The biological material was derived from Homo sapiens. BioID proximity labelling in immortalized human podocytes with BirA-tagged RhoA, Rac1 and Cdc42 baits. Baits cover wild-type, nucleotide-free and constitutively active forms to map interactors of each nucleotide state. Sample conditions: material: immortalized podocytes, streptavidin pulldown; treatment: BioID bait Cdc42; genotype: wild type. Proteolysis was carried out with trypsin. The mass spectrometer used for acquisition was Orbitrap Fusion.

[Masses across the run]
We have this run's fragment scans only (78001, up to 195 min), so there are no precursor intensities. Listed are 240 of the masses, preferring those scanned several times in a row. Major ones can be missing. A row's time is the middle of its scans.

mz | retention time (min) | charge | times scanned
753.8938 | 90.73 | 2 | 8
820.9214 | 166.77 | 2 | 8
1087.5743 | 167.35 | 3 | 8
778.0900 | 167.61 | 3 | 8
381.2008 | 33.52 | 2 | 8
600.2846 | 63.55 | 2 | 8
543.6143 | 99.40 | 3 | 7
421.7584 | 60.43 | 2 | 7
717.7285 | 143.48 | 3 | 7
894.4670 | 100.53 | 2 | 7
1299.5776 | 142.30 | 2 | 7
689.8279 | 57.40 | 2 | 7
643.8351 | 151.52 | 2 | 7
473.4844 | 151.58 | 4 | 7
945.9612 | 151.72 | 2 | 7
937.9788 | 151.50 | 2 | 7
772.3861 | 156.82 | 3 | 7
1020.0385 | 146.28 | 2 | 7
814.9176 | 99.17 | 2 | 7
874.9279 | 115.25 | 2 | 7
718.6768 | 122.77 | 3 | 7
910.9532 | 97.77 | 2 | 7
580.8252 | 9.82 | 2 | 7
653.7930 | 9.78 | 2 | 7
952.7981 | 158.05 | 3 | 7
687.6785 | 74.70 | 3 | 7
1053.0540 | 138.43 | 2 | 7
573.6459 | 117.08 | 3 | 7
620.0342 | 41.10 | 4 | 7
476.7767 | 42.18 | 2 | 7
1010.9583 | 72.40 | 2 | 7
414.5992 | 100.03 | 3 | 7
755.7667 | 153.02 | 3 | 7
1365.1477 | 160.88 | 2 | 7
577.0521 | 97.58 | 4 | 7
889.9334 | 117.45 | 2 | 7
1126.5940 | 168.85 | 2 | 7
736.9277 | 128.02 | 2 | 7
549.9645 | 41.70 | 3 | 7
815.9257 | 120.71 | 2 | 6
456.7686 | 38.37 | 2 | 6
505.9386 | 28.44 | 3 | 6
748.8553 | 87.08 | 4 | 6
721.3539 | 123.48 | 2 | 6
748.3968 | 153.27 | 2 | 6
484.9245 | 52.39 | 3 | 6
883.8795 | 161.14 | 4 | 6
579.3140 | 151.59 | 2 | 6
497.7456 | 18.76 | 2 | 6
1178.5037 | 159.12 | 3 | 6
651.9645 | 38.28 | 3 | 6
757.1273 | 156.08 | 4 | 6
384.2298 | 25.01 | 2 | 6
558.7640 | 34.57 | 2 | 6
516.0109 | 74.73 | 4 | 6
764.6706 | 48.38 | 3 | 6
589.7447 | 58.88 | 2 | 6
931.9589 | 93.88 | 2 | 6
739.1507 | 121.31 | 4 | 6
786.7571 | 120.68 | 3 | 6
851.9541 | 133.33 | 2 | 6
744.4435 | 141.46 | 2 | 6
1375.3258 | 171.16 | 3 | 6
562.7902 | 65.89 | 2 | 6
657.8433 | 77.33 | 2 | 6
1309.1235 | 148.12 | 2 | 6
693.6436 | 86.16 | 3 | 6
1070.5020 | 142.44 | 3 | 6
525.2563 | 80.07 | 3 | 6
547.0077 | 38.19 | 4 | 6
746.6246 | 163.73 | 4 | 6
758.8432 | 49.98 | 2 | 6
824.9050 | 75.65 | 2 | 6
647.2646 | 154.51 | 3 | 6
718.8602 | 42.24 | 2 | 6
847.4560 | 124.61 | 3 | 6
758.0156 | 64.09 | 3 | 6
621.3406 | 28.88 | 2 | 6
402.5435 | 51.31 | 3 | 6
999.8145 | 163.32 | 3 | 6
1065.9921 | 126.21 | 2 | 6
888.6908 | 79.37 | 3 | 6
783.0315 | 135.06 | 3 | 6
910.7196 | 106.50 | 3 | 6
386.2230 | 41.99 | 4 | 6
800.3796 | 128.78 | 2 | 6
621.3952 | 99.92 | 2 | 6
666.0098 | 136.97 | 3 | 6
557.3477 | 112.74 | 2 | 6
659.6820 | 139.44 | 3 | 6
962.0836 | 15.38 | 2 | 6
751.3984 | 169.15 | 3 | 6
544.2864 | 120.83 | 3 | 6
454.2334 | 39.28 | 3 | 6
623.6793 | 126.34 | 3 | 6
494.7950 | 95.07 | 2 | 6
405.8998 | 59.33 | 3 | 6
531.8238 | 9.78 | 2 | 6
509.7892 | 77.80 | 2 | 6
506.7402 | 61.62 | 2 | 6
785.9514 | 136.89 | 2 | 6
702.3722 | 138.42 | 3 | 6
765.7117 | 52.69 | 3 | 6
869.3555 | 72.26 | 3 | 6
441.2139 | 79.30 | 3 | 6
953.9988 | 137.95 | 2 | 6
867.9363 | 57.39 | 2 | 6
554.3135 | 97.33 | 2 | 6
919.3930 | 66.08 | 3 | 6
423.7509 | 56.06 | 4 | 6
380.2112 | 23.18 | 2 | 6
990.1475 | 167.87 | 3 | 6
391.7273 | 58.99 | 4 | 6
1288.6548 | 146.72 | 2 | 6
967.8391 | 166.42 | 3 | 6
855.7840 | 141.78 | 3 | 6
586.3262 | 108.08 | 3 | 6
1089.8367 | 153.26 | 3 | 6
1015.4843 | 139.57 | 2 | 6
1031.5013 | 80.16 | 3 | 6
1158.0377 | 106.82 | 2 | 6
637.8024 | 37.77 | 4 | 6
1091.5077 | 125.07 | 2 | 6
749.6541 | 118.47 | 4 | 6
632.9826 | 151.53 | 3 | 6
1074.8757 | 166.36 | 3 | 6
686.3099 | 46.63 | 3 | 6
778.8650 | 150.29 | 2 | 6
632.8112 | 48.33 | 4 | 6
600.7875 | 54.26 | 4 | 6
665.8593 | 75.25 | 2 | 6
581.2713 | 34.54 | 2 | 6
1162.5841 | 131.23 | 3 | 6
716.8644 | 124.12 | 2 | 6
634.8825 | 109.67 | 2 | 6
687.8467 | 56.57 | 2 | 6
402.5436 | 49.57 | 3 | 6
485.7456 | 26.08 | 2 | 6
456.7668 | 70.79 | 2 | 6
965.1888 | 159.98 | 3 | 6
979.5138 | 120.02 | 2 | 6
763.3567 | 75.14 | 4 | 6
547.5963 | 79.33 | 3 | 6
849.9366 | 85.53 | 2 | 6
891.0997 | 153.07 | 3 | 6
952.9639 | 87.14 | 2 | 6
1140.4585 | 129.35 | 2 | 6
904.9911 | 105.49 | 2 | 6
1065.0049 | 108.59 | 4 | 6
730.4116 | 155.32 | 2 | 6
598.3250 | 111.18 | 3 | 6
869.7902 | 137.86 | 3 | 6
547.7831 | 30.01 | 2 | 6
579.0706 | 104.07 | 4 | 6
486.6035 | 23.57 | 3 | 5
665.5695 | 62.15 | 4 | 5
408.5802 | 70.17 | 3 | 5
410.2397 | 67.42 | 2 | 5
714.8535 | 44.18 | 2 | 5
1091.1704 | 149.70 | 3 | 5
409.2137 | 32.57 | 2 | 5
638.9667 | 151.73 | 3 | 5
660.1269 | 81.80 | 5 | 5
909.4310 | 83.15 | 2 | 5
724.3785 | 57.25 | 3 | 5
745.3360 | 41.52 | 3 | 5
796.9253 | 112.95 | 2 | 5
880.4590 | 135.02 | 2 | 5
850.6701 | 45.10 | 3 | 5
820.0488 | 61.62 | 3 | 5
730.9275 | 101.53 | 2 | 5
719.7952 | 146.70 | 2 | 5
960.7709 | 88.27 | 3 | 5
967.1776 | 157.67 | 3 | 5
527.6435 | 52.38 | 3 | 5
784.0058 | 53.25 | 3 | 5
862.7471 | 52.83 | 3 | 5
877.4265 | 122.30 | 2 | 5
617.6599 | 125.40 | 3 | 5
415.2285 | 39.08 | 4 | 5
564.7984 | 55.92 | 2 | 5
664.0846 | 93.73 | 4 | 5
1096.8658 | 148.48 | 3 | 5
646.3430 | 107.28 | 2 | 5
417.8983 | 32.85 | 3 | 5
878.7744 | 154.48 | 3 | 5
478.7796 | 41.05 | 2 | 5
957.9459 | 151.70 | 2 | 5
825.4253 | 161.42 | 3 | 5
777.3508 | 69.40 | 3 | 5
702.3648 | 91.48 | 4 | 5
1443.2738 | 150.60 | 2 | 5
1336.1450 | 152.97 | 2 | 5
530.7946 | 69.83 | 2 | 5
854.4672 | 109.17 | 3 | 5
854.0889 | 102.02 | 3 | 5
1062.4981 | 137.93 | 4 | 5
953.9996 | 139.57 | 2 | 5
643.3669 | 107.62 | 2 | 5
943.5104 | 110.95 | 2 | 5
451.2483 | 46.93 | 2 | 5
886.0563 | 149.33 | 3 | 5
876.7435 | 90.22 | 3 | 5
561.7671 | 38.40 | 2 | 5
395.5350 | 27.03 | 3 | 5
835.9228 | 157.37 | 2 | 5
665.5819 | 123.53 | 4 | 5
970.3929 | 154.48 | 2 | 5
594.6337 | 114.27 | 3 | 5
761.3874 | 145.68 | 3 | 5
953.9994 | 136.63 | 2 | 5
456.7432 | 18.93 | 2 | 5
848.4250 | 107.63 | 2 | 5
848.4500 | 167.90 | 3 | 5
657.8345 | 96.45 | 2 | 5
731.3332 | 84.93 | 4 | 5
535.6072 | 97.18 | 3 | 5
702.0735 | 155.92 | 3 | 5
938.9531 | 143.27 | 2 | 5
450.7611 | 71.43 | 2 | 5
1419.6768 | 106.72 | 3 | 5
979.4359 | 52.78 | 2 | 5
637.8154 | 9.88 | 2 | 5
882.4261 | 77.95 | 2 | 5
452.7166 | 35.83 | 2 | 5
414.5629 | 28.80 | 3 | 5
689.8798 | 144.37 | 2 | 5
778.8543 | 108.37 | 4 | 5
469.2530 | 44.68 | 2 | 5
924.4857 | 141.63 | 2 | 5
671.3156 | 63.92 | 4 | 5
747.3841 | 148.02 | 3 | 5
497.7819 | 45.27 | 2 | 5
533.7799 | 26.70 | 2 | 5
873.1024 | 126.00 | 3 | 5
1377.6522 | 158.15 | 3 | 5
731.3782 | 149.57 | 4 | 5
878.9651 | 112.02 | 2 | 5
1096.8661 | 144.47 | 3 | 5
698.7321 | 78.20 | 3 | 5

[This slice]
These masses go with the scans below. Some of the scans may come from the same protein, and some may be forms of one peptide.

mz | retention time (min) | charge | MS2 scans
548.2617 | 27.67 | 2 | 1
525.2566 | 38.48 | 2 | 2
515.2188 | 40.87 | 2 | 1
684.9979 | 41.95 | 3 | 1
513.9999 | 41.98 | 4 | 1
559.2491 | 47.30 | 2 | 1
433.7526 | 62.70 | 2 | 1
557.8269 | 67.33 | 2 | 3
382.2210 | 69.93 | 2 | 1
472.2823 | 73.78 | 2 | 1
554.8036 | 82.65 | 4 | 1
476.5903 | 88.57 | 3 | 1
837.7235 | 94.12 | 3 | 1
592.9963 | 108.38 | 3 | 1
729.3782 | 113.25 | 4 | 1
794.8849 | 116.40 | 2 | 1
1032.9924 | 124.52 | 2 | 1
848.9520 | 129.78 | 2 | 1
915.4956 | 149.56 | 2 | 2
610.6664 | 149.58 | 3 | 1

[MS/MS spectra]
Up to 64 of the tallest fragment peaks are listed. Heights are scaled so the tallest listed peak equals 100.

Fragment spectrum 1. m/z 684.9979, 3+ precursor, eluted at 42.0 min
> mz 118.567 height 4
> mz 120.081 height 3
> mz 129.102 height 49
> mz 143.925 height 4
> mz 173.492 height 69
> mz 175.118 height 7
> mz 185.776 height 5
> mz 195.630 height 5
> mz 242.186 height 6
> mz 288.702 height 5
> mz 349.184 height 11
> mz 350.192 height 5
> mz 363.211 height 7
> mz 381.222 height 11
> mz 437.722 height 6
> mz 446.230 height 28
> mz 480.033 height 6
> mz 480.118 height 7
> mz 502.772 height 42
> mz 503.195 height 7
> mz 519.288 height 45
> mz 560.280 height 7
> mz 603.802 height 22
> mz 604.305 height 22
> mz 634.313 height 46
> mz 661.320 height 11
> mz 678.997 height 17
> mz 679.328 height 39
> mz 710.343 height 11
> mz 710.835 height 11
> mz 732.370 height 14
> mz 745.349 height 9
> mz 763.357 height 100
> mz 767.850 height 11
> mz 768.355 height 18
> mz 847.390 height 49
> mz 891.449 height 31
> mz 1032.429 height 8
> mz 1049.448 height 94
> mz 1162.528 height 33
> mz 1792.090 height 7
Match: RSQTSTADSDLKEDGISSR
Est. probability: 99%
Competing matches: -
Assigned peaks: 763.357: y7, 1049.448: b10, 847.390: b8, 634.313: y6, 519.288: y5, 502.772: y9++, 679.328: parent-NH3+++, 1162.528: b11, 891.449: y8, 446.230: y8++, 604.305: y11++ isotope, 603.802: y11++, 768.355: b14++ isotope, 678.997: parent-H2O+++, 732.370: b7, 661.320: b6, 710.343: b13++, 767.850: b14++, 349.184: y3, 745.349: y7-H2O, 1032.429: b10-NH3, 560.280: b5, 175.118: y1, 242.186: int(LK), 437.722: y8-NH3++

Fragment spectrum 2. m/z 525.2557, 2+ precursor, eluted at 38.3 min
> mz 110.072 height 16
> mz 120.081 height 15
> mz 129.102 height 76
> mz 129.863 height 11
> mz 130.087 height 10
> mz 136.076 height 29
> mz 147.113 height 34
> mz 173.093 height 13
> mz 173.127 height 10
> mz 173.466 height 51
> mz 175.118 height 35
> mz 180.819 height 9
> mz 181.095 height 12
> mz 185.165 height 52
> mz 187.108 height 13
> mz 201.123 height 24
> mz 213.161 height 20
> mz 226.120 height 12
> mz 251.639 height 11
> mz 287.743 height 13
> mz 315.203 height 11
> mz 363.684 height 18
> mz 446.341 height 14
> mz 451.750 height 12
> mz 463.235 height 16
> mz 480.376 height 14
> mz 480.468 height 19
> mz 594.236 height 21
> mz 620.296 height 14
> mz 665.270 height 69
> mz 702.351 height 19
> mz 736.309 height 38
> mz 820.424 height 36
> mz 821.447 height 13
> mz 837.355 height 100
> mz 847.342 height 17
Match: VLTAAGNSC(cm)R
Est. probability: 99%
Competing matches: -
Assigned peaks: 837.355: y8, 665.270: y6, 185.165: a2, 736.309: y7, 175.118: y1, 594.236: y5, 213.161: b2

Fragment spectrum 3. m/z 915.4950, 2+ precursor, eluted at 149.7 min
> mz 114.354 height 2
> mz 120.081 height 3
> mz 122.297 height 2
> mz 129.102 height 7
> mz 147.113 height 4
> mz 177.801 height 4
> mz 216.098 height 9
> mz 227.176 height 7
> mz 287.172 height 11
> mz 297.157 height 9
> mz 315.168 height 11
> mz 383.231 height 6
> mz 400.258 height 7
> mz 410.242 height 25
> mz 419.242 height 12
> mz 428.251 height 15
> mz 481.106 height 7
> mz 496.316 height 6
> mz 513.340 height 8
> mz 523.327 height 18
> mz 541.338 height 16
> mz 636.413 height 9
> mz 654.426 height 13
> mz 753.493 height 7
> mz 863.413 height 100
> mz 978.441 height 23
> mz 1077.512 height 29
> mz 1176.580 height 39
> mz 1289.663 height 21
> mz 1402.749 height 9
Match: SAGVLLLVVDPC(cm)SVPFR
Est. probability: 99%
Competing matches: -
Assigned peaks: 863.413: y7, 1176.580: y10, 1077.512: y9, 410.242: b5-H2O, 978.441: y8, 1289.663: y11, 523.327: b6-H2O, 541.338: b6, 428.251: b5, 654.426: b7, 419.242: y3, 315.168: b4, 287.172: a4, 216.098: b3, 636.413: b7-H2O, 297.157: b4-H2O, 1402.749: y12, 513.340: a6, 753.493: b8, 227.176: int(LL), 400.258: a5, 120.081: Imm-F

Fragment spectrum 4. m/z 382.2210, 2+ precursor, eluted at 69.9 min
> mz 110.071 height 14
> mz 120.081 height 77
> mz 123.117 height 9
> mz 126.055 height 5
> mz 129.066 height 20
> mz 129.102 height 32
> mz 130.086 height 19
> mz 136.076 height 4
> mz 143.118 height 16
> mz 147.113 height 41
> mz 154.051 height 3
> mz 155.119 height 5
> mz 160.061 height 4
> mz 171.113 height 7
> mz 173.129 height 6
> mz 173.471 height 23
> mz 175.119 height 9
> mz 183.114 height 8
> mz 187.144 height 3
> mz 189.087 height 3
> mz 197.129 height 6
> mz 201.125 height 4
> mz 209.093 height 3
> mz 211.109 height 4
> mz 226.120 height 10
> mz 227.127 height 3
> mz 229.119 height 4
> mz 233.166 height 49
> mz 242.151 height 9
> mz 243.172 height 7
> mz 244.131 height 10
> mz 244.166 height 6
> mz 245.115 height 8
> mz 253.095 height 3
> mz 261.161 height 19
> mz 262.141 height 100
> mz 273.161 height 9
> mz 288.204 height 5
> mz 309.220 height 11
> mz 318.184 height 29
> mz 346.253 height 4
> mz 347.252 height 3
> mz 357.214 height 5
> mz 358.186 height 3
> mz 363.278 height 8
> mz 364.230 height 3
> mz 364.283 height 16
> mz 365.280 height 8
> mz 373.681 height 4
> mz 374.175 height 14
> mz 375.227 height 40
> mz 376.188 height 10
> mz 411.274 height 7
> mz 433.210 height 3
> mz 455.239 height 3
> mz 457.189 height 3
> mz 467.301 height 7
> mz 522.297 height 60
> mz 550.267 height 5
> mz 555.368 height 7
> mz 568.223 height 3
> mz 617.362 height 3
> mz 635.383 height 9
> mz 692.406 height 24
Match: AGLFIDK
Est. probability: 99%
Competing matches: -
Assigned peaks: 262.141: y2, 120.081: Imm-F, 522.297: y4, 233.166: int(LF-CO), 147.113: y1, 375.227: y3, 129.102: y1-H2O, 318.184: int(GLF), 692.406: y6, 129.066: b2, 261.161: int(LF), 130.086: y1-NH3, 143.118: int(GL-CO), 376.188: int(FID), 244.131: y2-H2O, 635.383: y5, 242.151: b3, 245.115: y2-NH3, 171.113: int(GL), 357.214: y3-H2O, 201.125: int(ID-CO), 229.119: int(ID), 617.362: y5-H2O

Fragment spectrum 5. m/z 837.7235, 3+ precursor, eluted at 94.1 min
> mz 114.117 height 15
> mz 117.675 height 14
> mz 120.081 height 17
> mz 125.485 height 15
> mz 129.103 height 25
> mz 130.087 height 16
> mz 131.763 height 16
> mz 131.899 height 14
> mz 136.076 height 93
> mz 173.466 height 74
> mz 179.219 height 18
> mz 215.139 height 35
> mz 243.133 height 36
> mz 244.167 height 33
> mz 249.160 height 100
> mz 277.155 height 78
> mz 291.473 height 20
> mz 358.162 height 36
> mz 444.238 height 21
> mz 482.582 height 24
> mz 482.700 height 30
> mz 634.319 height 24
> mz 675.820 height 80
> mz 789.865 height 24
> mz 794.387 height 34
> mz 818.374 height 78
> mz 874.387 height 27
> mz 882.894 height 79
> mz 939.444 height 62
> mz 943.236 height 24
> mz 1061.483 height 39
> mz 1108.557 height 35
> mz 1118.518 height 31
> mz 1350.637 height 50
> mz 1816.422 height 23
Match: LYLDELEGGGNPGASC(cm)KDTSGEIK
Est. probability: 90%
Competing matches: -
Assigned peaks: 249.160: a2, 136.076: Imm-Y, 675.820: y13++, 882.894: y18++, 818.374: y17++, 277.155: b2, 939.444: y19++, 1350.637: y13, 1061.483: y21++, 358.162: int(LDE), 874.387: y18-NH3++, 129.103: y1-H2O, 789.865: y16++, 634.319: b5, 130.087: y1-NH3

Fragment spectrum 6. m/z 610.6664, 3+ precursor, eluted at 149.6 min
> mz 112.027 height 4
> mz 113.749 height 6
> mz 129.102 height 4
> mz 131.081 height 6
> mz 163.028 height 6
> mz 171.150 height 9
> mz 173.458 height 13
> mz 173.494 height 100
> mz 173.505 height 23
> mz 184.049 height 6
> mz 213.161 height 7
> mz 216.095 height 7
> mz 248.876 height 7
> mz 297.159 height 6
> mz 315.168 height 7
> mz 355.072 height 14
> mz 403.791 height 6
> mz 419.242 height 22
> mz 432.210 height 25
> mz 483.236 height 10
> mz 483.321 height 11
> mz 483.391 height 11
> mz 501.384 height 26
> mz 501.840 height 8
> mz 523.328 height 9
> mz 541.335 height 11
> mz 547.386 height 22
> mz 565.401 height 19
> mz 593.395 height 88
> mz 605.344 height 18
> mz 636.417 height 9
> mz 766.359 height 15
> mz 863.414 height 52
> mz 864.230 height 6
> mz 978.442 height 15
Same neutral mass as scan 3, in a different charge state and at about the same time. Shared peaks include that scan's b4, b6, y3, y7 and y8.
Match: SAGVLLLVVDPC(cm)SVPFR
Est. probability: 99%
Competing matches: -
Assigned peaks: 863.414: y7, 432.210: y7++, 419.242: y3, 605.344: y5, 978.442: y8, 766.359: y6, 541.335: b6, 636.417: b7-H2O, 523.328: b6-H2O, 315.168: b4, 297.159: b4-H2O, 131.081: a2

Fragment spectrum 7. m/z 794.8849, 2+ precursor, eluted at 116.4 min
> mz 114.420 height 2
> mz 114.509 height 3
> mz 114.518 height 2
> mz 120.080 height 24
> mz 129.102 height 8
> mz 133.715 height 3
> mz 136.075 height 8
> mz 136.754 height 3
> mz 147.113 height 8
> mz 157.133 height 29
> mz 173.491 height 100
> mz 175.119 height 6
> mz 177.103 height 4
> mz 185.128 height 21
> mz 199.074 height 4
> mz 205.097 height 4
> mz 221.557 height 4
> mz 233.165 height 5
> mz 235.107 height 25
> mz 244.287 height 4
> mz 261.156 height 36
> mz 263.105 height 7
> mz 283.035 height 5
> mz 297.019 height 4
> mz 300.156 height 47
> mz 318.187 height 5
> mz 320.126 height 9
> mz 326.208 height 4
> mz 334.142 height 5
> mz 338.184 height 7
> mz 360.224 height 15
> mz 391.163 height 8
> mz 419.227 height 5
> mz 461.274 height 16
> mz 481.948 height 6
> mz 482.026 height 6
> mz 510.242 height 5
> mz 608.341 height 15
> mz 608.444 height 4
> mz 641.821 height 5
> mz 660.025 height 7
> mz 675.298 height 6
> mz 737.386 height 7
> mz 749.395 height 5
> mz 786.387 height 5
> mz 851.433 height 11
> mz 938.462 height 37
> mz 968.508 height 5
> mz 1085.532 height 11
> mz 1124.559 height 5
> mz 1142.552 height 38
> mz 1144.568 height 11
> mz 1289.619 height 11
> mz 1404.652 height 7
Match: IADFGFSNEFTVGGK
Est. probability: 99%
Competing matches: -
Assigned peaks: 300.156: b3, 1142.552: y11, 938.462: y9, 261.156: y3, 157.133: a2, 235.107: int(FS), 120.080: Imm-F, 185.128: b2, 461.274: y5, 608.341: y6, 360.224: y4, 851.433: y8, 1085.532: y10, 1289.619: y12, 320.126: int(DFG), 147.113: y1, 391.163: int(NEF), 129.102: y1-H2O, 263.105: int(DF), 1404.652: y13, 737.386: y7, 334.142: int(ADF), 177.103: int(FG-CO), 205.097: int(FG)

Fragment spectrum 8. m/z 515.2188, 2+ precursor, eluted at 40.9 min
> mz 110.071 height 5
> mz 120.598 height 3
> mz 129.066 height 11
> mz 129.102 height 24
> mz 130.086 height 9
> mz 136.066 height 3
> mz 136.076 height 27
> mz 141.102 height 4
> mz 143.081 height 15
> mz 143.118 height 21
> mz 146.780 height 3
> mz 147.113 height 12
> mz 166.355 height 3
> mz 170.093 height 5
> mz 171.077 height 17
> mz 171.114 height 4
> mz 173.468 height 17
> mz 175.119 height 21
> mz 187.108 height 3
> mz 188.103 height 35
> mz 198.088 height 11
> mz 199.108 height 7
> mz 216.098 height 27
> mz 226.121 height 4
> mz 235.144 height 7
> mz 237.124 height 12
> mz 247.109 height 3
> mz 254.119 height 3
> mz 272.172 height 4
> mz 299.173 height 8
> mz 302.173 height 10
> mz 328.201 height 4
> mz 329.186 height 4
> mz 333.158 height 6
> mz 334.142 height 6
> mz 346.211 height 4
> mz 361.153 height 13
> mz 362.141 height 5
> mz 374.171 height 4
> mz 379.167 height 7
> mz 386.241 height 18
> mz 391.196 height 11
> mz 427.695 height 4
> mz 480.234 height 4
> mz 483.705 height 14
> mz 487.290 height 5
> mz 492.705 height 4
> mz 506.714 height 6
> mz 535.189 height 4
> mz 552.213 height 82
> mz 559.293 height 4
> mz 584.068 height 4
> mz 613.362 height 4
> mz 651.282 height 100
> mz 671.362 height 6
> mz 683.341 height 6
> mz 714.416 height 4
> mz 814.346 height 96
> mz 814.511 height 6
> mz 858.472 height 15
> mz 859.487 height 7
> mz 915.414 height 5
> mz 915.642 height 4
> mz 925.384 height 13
Match: NTYVC(cm)SER
Est. probability: 99%
Competing matches: -
Assigned peaks: 651.282: y5, 814.346: y6, 552.213: y4, 188.103: a2, 136.076: Imm-Y, 216.098: b2, 175.119: y1, 361.153: b3-H2O, 198.088: b2-H2O, 391.196: y3, 379.167: b3, 506.714: parent-NH3++, 362.141: b3-NH3, 535.189: y4-NH3, 374.171: y3-NH3

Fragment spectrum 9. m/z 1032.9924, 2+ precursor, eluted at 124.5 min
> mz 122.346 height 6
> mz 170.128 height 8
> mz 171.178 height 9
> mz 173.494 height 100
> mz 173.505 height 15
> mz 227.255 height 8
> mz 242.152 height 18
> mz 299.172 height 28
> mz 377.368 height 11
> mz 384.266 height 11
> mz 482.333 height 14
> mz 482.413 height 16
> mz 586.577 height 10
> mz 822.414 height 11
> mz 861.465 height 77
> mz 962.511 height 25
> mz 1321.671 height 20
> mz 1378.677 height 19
Match: LQGINC(cm)GPDFTPSFANLGR
Est. probability: 90%
Competing matches: -
Assigned peaks: 861.465: y8, 299.172: b3, 962.511: y9, 1321.671: y12, 1378.677: y13, 242.152: b2

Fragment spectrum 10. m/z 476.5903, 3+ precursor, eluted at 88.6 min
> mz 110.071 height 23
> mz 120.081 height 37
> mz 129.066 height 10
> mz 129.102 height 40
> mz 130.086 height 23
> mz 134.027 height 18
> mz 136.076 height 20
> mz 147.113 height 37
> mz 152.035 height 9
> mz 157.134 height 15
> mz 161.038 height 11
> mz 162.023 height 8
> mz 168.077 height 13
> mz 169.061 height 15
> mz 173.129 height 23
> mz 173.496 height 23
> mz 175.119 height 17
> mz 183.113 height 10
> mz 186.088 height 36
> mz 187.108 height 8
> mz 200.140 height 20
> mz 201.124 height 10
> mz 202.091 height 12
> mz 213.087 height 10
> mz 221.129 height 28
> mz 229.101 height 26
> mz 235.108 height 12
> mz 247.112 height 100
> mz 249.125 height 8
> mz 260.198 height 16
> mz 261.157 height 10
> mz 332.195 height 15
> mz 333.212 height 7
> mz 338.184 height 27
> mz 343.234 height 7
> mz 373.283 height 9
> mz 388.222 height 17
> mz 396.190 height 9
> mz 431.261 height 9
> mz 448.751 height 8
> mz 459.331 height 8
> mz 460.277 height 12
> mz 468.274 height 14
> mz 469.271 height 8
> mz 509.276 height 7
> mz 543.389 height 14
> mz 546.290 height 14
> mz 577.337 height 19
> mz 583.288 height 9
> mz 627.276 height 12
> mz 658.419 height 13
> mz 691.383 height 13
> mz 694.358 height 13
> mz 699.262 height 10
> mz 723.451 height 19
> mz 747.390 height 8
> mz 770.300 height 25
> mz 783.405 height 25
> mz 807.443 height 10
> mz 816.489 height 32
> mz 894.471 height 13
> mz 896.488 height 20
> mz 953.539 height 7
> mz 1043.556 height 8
Match: C(cm)ITVHGTN(deam)GLLIK
Est. probability: 99%
Competing matches: -
Assigned peaks: 247.112: a2, 129.102: y1-H2O, 147.113: y1, 816.489: y8, 338.184: int(TVH), 130.086: y1-NH3, 110.071: Imm-H, 577.337: y11++, 134.027: a1, 260.198: y2, 543.389: y5, 468.274: y9-H2O++, 658.419: y6, 373.283: y3, 953.539: y9

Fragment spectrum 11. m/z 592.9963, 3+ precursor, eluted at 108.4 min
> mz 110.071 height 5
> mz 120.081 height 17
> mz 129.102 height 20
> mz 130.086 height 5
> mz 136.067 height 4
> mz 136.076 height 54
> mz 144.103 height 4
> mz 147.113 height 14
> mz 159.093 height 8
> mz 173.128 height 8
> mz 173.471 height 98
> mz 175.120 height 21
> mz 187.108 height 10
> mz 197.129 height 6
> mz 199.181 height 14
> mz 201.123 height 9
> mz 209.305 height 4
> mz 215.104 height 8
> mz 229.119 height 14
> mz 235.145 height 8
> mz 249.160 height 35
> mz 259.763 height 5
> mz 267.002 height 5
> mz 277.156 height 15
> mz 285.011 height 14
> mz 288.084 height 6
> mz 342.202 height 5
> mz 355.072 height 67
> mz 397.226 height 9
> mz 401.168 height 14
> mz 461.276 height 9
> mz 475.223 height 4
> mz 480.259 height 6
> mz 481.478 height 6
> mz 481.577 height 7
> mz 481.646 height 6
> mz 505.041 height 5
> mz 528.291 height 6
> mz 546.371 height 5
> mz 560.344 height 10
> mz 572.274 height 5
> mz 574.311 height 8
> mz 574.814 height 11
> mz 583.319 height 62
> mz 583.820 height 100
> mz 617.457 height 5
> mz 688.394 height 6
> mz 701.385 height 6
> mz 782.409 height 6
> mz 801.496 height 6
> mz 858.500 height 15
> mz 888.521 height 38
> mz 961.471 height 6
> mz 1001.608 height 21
Match: IYVDDGLISLQVK(cm)QK
Est. probability: 75%
Competing matches: -
Assigned peaks: 136.076: Imm-Y, 888.521: y7, 249.160: a2, 1001.608: y8, 129.102: y1-H2O, 277.156: b2, 147.113: y1, 401.168: int(DDGL), 560.344: y4, 461.276: y3, 688.394: y5, 701.385: y12++, 801.496: y6, 288.084: int(DDG), 130.086: y1-NH3

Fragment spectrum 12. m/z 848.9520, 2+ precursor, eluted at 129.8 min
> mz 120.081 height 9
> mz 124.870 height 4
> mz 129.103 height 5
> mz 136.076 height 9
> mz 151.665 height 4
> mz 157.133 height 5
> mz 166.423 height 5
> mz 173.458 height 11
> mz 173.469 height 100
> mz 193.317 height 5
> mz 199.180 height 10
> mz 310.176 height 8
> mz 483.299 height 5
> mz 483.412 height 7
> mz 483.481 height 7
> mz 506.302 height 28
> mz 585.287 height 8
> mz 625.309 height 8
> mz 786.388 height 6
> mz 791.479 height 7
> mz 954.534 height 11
Match: LGLNC(cm)AIYATIPVYK
Est. probability: 90%
Competing matches: -
Assigned peaks: 506.302: y4, 954.534: y8, 136.076: Imm-Y, 310.176: y2, 791.479: y7, 129.103: y1-H2O

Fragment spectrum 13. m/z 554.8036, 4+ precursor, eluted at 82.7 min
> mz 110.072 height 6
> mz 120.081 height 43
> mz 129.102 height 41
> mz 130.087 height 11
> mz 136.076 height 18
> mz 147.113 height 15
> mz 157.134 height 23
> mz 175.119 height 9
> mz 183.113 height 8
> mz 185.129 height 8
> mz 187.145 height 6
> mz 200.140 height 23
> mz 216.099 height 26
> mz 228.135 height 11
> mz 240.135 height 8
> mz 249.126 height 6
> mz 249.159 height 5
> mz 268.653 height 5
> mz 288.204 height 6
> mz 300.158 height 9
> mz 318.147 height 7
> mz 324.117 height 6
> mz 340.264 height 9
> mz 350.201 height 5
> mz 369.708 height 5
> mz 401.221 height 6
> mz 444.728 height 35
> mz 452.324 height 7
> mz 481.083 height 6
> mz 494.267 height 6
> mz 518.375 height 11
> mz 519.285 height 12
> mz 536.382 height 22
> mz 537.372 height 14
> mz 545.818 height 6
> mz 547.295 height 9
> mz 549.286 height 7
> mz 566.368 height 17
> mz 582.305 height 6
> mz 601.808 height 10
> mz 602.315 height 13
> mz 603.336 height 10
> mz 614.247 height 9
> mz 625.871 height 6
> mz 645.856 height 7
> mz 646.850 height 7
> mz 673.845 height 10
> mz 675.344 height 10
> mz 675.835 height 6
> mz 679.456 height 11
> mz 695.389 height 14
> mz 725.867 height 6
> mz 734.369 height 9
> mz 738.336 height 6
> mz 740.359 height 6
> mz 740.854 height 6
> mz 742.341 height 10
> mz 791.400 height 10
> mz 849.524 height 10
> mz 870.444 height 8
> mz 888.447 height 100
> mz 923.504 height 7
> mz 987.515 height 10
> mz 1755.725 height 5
Match: NIKPLLSTFSQVPGSENEKK
Est. probability: 99%
Competing matches: -
Assigned peaks: 888.447: y8, 120.081: Imm-F, 129.102: y1-H2O, 444.728: y8++, 216.099: int(SQ), 200.140: a2, 566.368: b5, 147.113: y1, 602.315: y11++ isotope, 130.087: y1-NH3, 679.456: b6, 228.135: b2, 987.515: y9, 601.808: y11++, 791.400: y7, 675.344: y12++, 849.524: b8-H2O, 734.369: y6, 614.247: int(PGSENE), 870.444: y8-H2O, 549.286: y10-H2O++, 452.324: int(IKPL), 725.867: y13++, 494.267: y9++, 249.126: int(TF)

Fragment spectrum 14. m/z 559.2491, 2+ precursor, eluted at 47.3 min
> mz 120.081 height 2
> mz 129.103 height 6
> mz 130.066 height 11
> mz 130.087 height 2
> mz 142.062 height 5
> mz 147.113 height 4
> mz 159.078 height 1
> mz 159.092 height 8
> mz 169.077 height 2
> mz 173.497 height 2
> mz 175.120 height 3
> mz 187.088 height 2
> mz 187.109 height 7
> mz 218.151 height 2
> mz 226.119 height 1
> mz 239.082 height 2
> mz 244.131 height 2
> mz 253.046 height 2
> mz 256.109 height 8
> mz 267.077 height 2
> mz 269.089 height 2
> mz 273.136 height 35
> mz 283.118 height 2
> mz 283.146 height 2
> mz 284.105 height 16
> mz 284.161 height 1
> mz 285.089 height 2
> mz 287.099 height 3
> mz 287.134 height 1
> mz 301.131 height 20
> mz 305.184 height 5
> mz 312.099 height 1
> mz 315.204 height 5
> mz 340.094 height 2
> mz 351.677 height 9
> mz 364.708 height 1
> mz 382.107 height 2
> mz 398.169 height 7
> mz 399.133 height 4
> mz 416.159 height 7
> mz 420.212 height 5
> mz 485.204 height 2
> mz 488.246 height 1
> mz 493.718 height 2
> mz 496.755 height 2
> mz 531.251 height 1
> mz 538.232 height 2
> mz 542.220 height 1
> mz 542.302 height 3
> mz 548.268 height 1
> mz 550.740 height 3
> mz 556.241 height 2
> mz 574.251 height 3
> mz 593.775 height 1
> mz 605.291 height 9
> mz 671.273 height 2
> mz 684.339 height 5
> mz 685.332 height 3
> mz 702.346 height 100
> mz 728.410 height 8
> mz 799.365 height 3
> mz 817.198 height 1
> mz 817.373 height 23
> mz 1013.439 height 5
Match: NWDPGQDSAK
Est. probability: 99%
Competing matches: -
Assigned peaks: 702.346: y7, 273.136: a2, 817.373: y8, 301.131: b2, 284.105: b2-NH3, 605.291: y6, 351.677: y7++, 159.092: Imm-W, 416.159: b3, 398.169: int(DPGQ), 129.103: y1-H2O, 684.339: y7-H2O, 420.212: y4, 305.184: y3, 399.133: b3-NH3, 147.113: y1, 799.365: y8-H2O, 550.740: parent-NH3++, 556.241: int(PGQDSA), 130.087: y1-NH3, 283.118: b2-H2O, 485.204: int(PGQDS), 493.718: y9-NH3++, 218.151: y2, 548.268: y5, 159.078: int(SA)

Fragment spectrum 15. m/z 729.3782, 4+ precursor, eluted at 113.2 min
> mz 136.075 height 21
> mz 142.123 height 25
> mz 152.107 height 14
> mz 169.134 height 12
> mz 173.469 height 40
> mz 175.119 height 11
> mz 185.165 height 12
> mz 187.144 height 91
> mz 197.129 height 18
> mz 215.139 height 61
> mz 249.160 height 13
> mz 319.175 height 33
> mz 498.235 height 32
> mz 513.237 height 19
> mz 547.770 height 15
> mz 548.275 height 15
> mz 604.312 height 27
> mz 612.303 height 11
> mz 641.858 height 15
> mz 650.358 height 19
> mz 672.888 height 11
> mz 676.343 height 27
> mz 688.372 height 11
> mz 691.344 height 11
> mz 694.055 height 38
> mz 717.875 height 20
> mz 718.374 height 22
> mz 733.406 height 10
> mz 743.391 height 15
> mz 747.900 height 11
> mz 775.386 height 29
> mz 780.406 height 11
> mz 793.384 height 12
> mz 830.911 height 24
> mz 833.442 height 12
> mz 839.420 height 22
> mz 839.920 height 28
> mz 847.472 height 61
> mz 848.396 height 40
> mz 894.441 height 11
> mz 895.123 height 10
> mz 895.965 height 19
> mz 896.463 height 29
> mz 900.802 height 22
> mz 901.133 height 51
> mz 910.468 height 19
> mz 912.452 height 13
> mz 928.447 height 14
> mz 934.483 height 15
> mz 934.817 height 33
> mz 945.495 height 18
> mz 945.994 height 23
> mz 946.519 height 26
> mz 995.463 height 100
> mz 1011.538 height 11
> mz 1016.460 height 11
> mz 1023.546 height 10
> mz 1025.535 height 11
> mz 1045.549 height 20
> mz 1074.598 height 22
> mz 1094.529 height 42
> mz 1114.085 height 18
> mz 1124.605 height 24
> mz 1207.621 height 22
Match: LTSDATVHSIVIQDGGLLVFGDNKDGSR
Est. probability: 99%
Competing matches: -
Assigned peaks: 995.463: y9, 187.144: a2, 215.139: b2, 901.133: y26+++ isotope, 1094.529: y10, 848.396: y8, 319.175: y3, 934.817: y27+++ isotope, 498.235: y9++, 775.386: y15++, 896.463: y17++ isotope, 839.920: y16++ isotope, 676.343: y6, 604.312: y11++, 830.911: y16-NH3++, 1124.605: b11, 945.994: y18++ isotope, 718.374: y14++ isotope, 1207.621: y11, 900.802: y26+++, 839.420: y16++, 1045.549: y20++, 717.875: y14++, 895.965: y17++, 1114.085: y21++, 945.495: y18++, 197.129: b2-H2O, 548.275: y10++ isotope, 547.770: y10++, 934.483: y27+++, 912.452: b9, 833.442: y24+++, 894.441: b9-H2O, 175.119: y1, 1025.535: b10

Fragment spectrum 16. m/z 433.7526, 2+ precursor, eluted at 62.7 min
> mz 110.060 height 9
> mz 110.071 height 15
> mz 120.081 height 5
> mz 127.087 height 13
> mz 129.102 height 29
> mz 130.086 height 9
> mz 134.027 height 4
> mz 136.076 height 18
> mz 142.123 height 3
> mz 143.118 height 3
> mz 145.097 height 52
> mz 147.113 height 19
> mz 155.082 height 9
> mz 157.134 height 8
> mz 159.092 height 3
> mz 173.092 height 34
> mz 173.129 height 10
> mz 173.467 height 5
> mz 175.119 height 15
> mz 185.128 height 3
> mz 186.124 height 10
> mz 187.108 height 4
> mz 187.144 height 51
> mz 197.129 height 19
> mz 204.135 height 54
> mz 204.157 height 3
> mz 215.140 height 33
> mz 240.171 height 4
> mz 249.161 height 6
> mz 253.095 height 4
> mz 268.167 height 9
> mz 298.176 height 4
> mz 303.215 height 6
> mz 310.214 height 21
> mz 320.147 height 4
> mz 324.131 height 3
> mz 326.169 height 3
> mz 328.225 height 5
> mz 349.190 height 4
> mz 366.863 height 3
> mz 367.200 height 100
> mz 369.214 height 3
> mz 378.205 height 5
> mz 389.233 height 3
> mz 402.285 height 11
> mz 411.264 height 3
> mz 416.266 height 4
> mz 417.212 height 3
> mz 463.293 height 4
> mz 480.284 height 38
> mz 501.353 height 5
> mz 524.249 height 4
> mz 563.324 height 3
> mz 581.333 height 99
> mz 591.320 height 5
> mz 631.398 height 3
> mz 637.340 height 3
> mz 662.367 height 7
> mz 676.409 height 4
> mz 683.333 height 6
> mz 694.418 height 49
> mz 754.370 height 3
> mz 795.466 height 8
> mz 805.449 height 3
Match: ATITLYGK
Est. probability: 99%
Competing matches: -
Assigned peaks: 367.200: y3, 581.333: y5, 204.135: y2, 145.097: a2, 187.144: int(TI-CO), 694.418: y6, 480.284: y4, 173.092: b2, 215.140: int(TI), 129.102: y1-H2O, 310.214: int(ITL-H2O), 197.129: int(TI-H2O), 147.113: y1, 136.076: Imm-Y, 186.124: y2-H2O, 155.082: b2-H2O, 268.167: b3-H2O, 130.086: y1-NH3, 795.466: y7, 378.205: int(TLY), 328.225: int(ITL), 676.409: y6-H2O, 187.108: y2-NH3, 349.190: y3-H2O, 563.324: y5-H2O, 389.233: y7-H2O++, 369.214: b4-H2O

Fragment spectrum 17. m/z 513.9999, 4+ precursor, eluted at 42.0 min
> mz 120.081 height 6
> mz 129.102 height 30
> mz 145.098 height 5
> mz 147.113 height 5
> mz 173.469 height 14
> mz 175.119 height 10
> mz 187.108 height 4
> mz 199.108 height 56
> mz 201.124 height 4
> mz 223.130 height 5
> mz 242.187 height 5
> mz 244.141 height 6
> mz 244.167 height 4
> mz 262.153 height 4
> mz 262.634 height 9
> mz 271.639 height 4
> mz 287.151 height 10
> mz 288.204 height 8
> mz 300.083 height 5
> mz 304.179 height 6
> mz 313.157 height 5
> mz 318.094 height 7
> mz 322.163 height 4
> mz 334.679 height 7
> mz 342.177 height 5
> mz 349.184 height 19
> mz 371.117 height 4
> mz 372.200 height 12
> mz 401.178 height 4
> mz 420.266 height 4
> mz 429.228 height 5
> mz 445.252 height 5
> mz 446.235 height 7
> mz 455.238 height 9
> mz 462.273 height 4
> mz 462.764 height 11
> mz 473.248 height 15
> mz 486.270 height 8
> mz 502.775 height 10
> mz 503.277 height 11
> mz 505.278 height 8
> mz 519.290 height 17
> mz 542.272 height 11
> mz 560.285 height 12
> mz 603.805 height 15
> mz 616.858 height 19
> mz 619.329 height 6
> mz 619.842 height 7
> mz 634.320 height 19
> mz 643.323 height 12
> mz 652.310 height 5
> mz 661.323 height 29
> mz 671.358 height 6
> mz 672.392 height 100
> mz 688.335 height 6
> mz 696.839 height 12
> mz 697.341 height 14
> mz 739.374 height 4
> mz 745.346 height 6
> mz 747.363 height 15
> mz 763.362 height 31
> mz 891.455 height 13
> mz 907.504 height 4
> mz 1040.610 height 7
Same neutral mass as scan 1, in a different charge state and at about the same time. Shared peaks include scan 1's y3, y5, y6, y7, y8, y8++, y9++ and y11++.
Match: RSQTSTADSDLKEDGISSR
Est. probability: 99%
Competing matches: -
Assigned peaks: 763.362: y7, 661.323: b6, 634.320: y6, 349.184: y3, 519.290: y5, 603.805: y11++, 473.248: b4, 747.363: y14++, 697.341: y13++ isotope, 891.455: y8, 372.200: b3, 696.839: y13++, 560.285: b5, 643.323: b6-H2O, 542.272: b5-H2O, 503.277: y9++ isotope, 502.775: y9++, 175.119: y1, 455.238: b4-H2O, 318.094: int(DSD), 446.235: y8++, 688.335: y13-NH3++, 244.141: b2, 745.346: y7-H2O, 652.310: y12-H2O++, 242.187: int(LK), 300.083: int(DSD-H2O), 445.252: a4, 271.639: b5-H2O++, 262.153: y2, 201.124: int(IS), 322.163: b6-H2O++, 462.273: y4

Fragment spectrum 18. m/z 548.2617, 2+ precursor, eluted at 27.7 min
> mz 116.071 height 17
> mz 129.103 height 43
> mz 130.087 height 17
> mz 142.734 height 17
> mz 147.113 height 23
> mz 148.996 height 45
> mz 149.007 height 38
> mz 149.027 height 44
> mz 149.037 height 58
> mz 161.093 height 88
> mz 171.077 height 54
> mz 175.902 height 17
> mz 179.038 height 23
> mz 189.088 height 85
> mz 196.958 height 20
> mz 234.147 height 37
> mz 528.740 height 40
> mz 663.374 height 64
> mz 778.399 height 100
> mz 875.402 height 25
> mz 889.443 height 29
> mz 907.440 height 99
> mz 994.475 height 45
Match: TSEDISQTSK
Est. probability: 99%
Competing matches: -
Assigned peaks: 778.399: y7, 907.440: y8, 161.093: a2, 189.088: b2, 663.374: y6, 171.077: b2-H2O, 994.475: y9, 129.103: y1-H2O, 234.147: y2, 889.443: y8-H2O, 147.113: y1, 130.087: y1-NH3

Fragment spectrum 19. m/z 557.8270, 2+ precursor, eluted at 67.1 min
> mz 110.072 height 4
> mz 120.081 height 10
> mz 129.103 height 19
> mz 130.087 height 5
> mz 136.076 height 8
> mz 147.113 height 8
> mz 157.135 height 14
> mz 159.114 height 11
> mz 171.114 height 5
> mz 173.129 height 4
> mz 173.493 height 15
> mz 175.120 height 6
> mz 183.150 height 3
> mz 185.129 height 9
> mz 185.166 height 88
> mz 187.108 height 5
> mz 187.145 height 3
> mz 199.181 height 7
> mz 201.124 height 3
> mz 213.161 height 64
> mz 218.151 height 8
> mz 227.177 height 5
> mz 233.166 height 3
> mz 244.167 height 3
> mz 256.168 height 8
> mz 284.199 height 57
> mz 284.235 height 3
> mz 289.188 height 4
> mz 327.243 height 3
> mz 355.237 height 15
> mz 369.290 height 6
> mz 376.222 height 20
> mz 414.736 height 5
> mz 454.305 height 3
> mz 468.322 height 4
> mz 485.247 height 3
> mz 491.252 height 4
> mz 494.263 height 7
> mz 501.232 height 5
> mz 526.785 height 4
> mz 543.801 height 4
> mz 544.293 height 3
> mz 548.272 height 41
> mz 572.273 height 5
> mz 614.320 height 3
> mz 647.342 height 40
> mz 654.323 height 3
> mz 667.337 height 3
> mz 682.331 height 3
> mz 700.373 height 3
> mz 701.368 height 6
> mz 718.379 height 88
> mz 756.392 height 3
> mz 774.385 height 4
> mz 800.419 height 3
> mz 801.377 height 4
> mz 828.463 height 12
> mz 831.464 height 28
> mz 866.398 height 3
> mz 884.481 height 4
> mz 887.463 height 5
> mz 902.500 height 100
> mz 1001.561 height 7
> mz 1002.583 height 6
Match: IVAIAVGDSAAK
Est. probability: 99%
Competing matches: -
Assigned peaks: 902.500: y10, 185.166: a2, 718.379: y8, 213.161: b2, 284.199: b3, 548.272: y6, 647.342: y7, 831.464: y9, 376.222: y4, 129.103: y1-H2O, 355.237: int(VAIA), 157.135: int(AI-CO), 185.129: int(AI), 256.168: int(AIA), 147.113: y1, 218.151: y2, 130.087: y1-NH3, 171.114: int(VA), 289.188: y3, 491.252: y5, 468.322: b5, 201.124: y2-NH3, 700.373: y8-H2O

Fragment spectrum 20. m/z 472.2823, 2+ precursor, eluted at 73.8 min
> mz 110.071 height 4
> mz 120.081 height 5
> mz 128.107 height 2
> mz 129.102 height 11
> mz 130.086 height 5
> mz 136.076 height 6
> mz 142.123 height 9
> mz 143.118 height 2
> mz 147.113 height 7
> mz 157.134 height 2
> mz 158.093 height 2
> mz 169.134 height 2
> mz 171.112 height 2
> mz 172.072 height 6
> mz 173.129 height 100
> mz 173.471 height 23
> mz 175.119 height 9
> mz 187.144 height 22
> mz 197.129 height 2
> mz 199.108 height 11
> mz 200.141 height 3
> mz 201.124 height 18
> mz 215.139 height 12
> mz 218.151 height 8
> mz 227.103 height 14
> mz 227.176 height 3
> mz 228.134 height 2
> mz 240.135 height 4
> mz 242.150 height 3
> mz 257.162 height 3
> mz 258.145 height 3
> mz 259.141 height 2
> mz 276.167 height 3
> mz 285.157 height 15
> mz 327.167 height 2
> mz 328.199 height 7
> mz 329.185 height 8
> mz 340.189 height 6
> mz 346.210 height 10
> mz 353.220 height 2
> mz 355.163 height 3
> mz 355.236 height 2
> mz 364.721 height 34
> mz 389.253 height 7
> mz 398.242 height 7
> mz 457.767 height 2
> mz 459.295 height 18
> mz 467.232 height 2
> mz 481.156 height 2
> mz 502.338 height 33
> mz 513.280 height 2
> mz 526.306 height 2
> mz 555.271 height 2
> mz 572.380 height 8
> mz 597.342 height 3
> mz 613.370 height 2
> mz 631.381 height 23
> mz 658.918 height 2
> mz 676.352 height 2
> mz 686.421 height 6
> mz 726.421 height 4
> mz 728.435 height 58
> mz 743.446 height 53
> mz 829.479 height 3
Match: SLGNILQAK
Est. probability: 90%
Competing matches: -
Assigned peaks: 173.129: a2, 743.446: y7, 459.295: y4, 201.124: b2, 285.157: int(LGN), 129.102: y1-H2O, 346.210: y3, 218.151: y2, 572.380: y5, 329.185: y3-NH3, 147.113: y1, 328.199: y3-H2O, 398.242: int(LGNI), 686.421: y6, 130.086: y1-NH3, 240.135: b3-H2O, 726.421: b7, 258.145: b3, 200.141: y2-H2O, 355.163: b4-NH3, 355.236: int(ILQ)

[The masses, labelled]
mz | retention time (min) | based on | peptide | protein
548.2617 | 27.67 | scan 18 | TSEDISQTSK | ABLIM3
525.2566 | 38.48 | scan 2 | VLTAAGNSC(cm)R | THOC6
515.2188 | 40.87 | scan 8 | NTYVC(cm)SER | MARK3
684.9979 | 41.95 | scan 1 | RSQTSTADSDLKEDGISSR | MARK3
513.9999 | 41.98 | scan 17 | RSQTSTADSDLKEDGISSR | MARK3
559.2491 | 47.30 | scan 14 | NWDPGQDSAK | CEMIP2
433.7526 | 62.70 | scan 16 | ATITLYGK | CEMIP2
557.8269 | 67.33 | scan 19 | IVAIAVGDSAAK | CEMIP2
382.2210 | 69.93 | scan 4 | AGLFIDK | CEMIP2
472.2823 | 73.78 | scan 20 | SLGNILQAK | TCOF1
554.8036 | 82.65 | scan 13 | NIKPLLSTFSQVPGSENEKK | THOC1
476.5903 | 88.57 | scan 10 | C(cm)ITVHGTN(deam)GLLIK | CEMIP2
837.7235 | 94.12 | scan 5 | LYLDELEGGGNPGASC(cm)KDTSGEIK | GOPC
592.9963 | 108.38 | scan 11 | IYVDDGLISLQVK(cm)QK (uncertain) | PKM, if the peptide is right
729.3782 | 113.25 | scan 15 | LTSDATVHSIVIQDGGLLVFGDNKDGSR | CEMIP2
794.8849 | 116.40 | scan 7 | IADFGFSNEFTVGGK | MARK3
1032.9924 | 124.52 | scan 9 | LQGINC(cm)GPDFTPSFANLGR | EIF4G1
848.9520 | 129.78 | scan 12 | LGLNC(cm)AIYATIPVYK | CPSF2
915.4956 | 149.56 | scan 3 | SAGVLLLVVDPC(cm)SVPFR | CEMIP2
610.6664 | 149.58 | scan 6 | SAGVLLLVVDPC(cm)SVPFR | CEMIP2

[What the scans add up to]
- Scans 1, 7, 8 and 17: 3 peptides of MAP/microtubule affinity-regulating kinase 3 (MARK3, P27448). These scans cover residues 194-208, 435-453 and 506-513 of its 753 residues.
- Scans 3, 4, 6, 10, 14, 15, 16 and 19: 7 peptides of Cell surface hyaluronidase CEMIP2 (CEMIP2, Q9UHN6). These scans cover residues 122-131, 143-170, 200-207, 309-320, 581-593, 727-733 and 1242-1258 of its 1383 residues.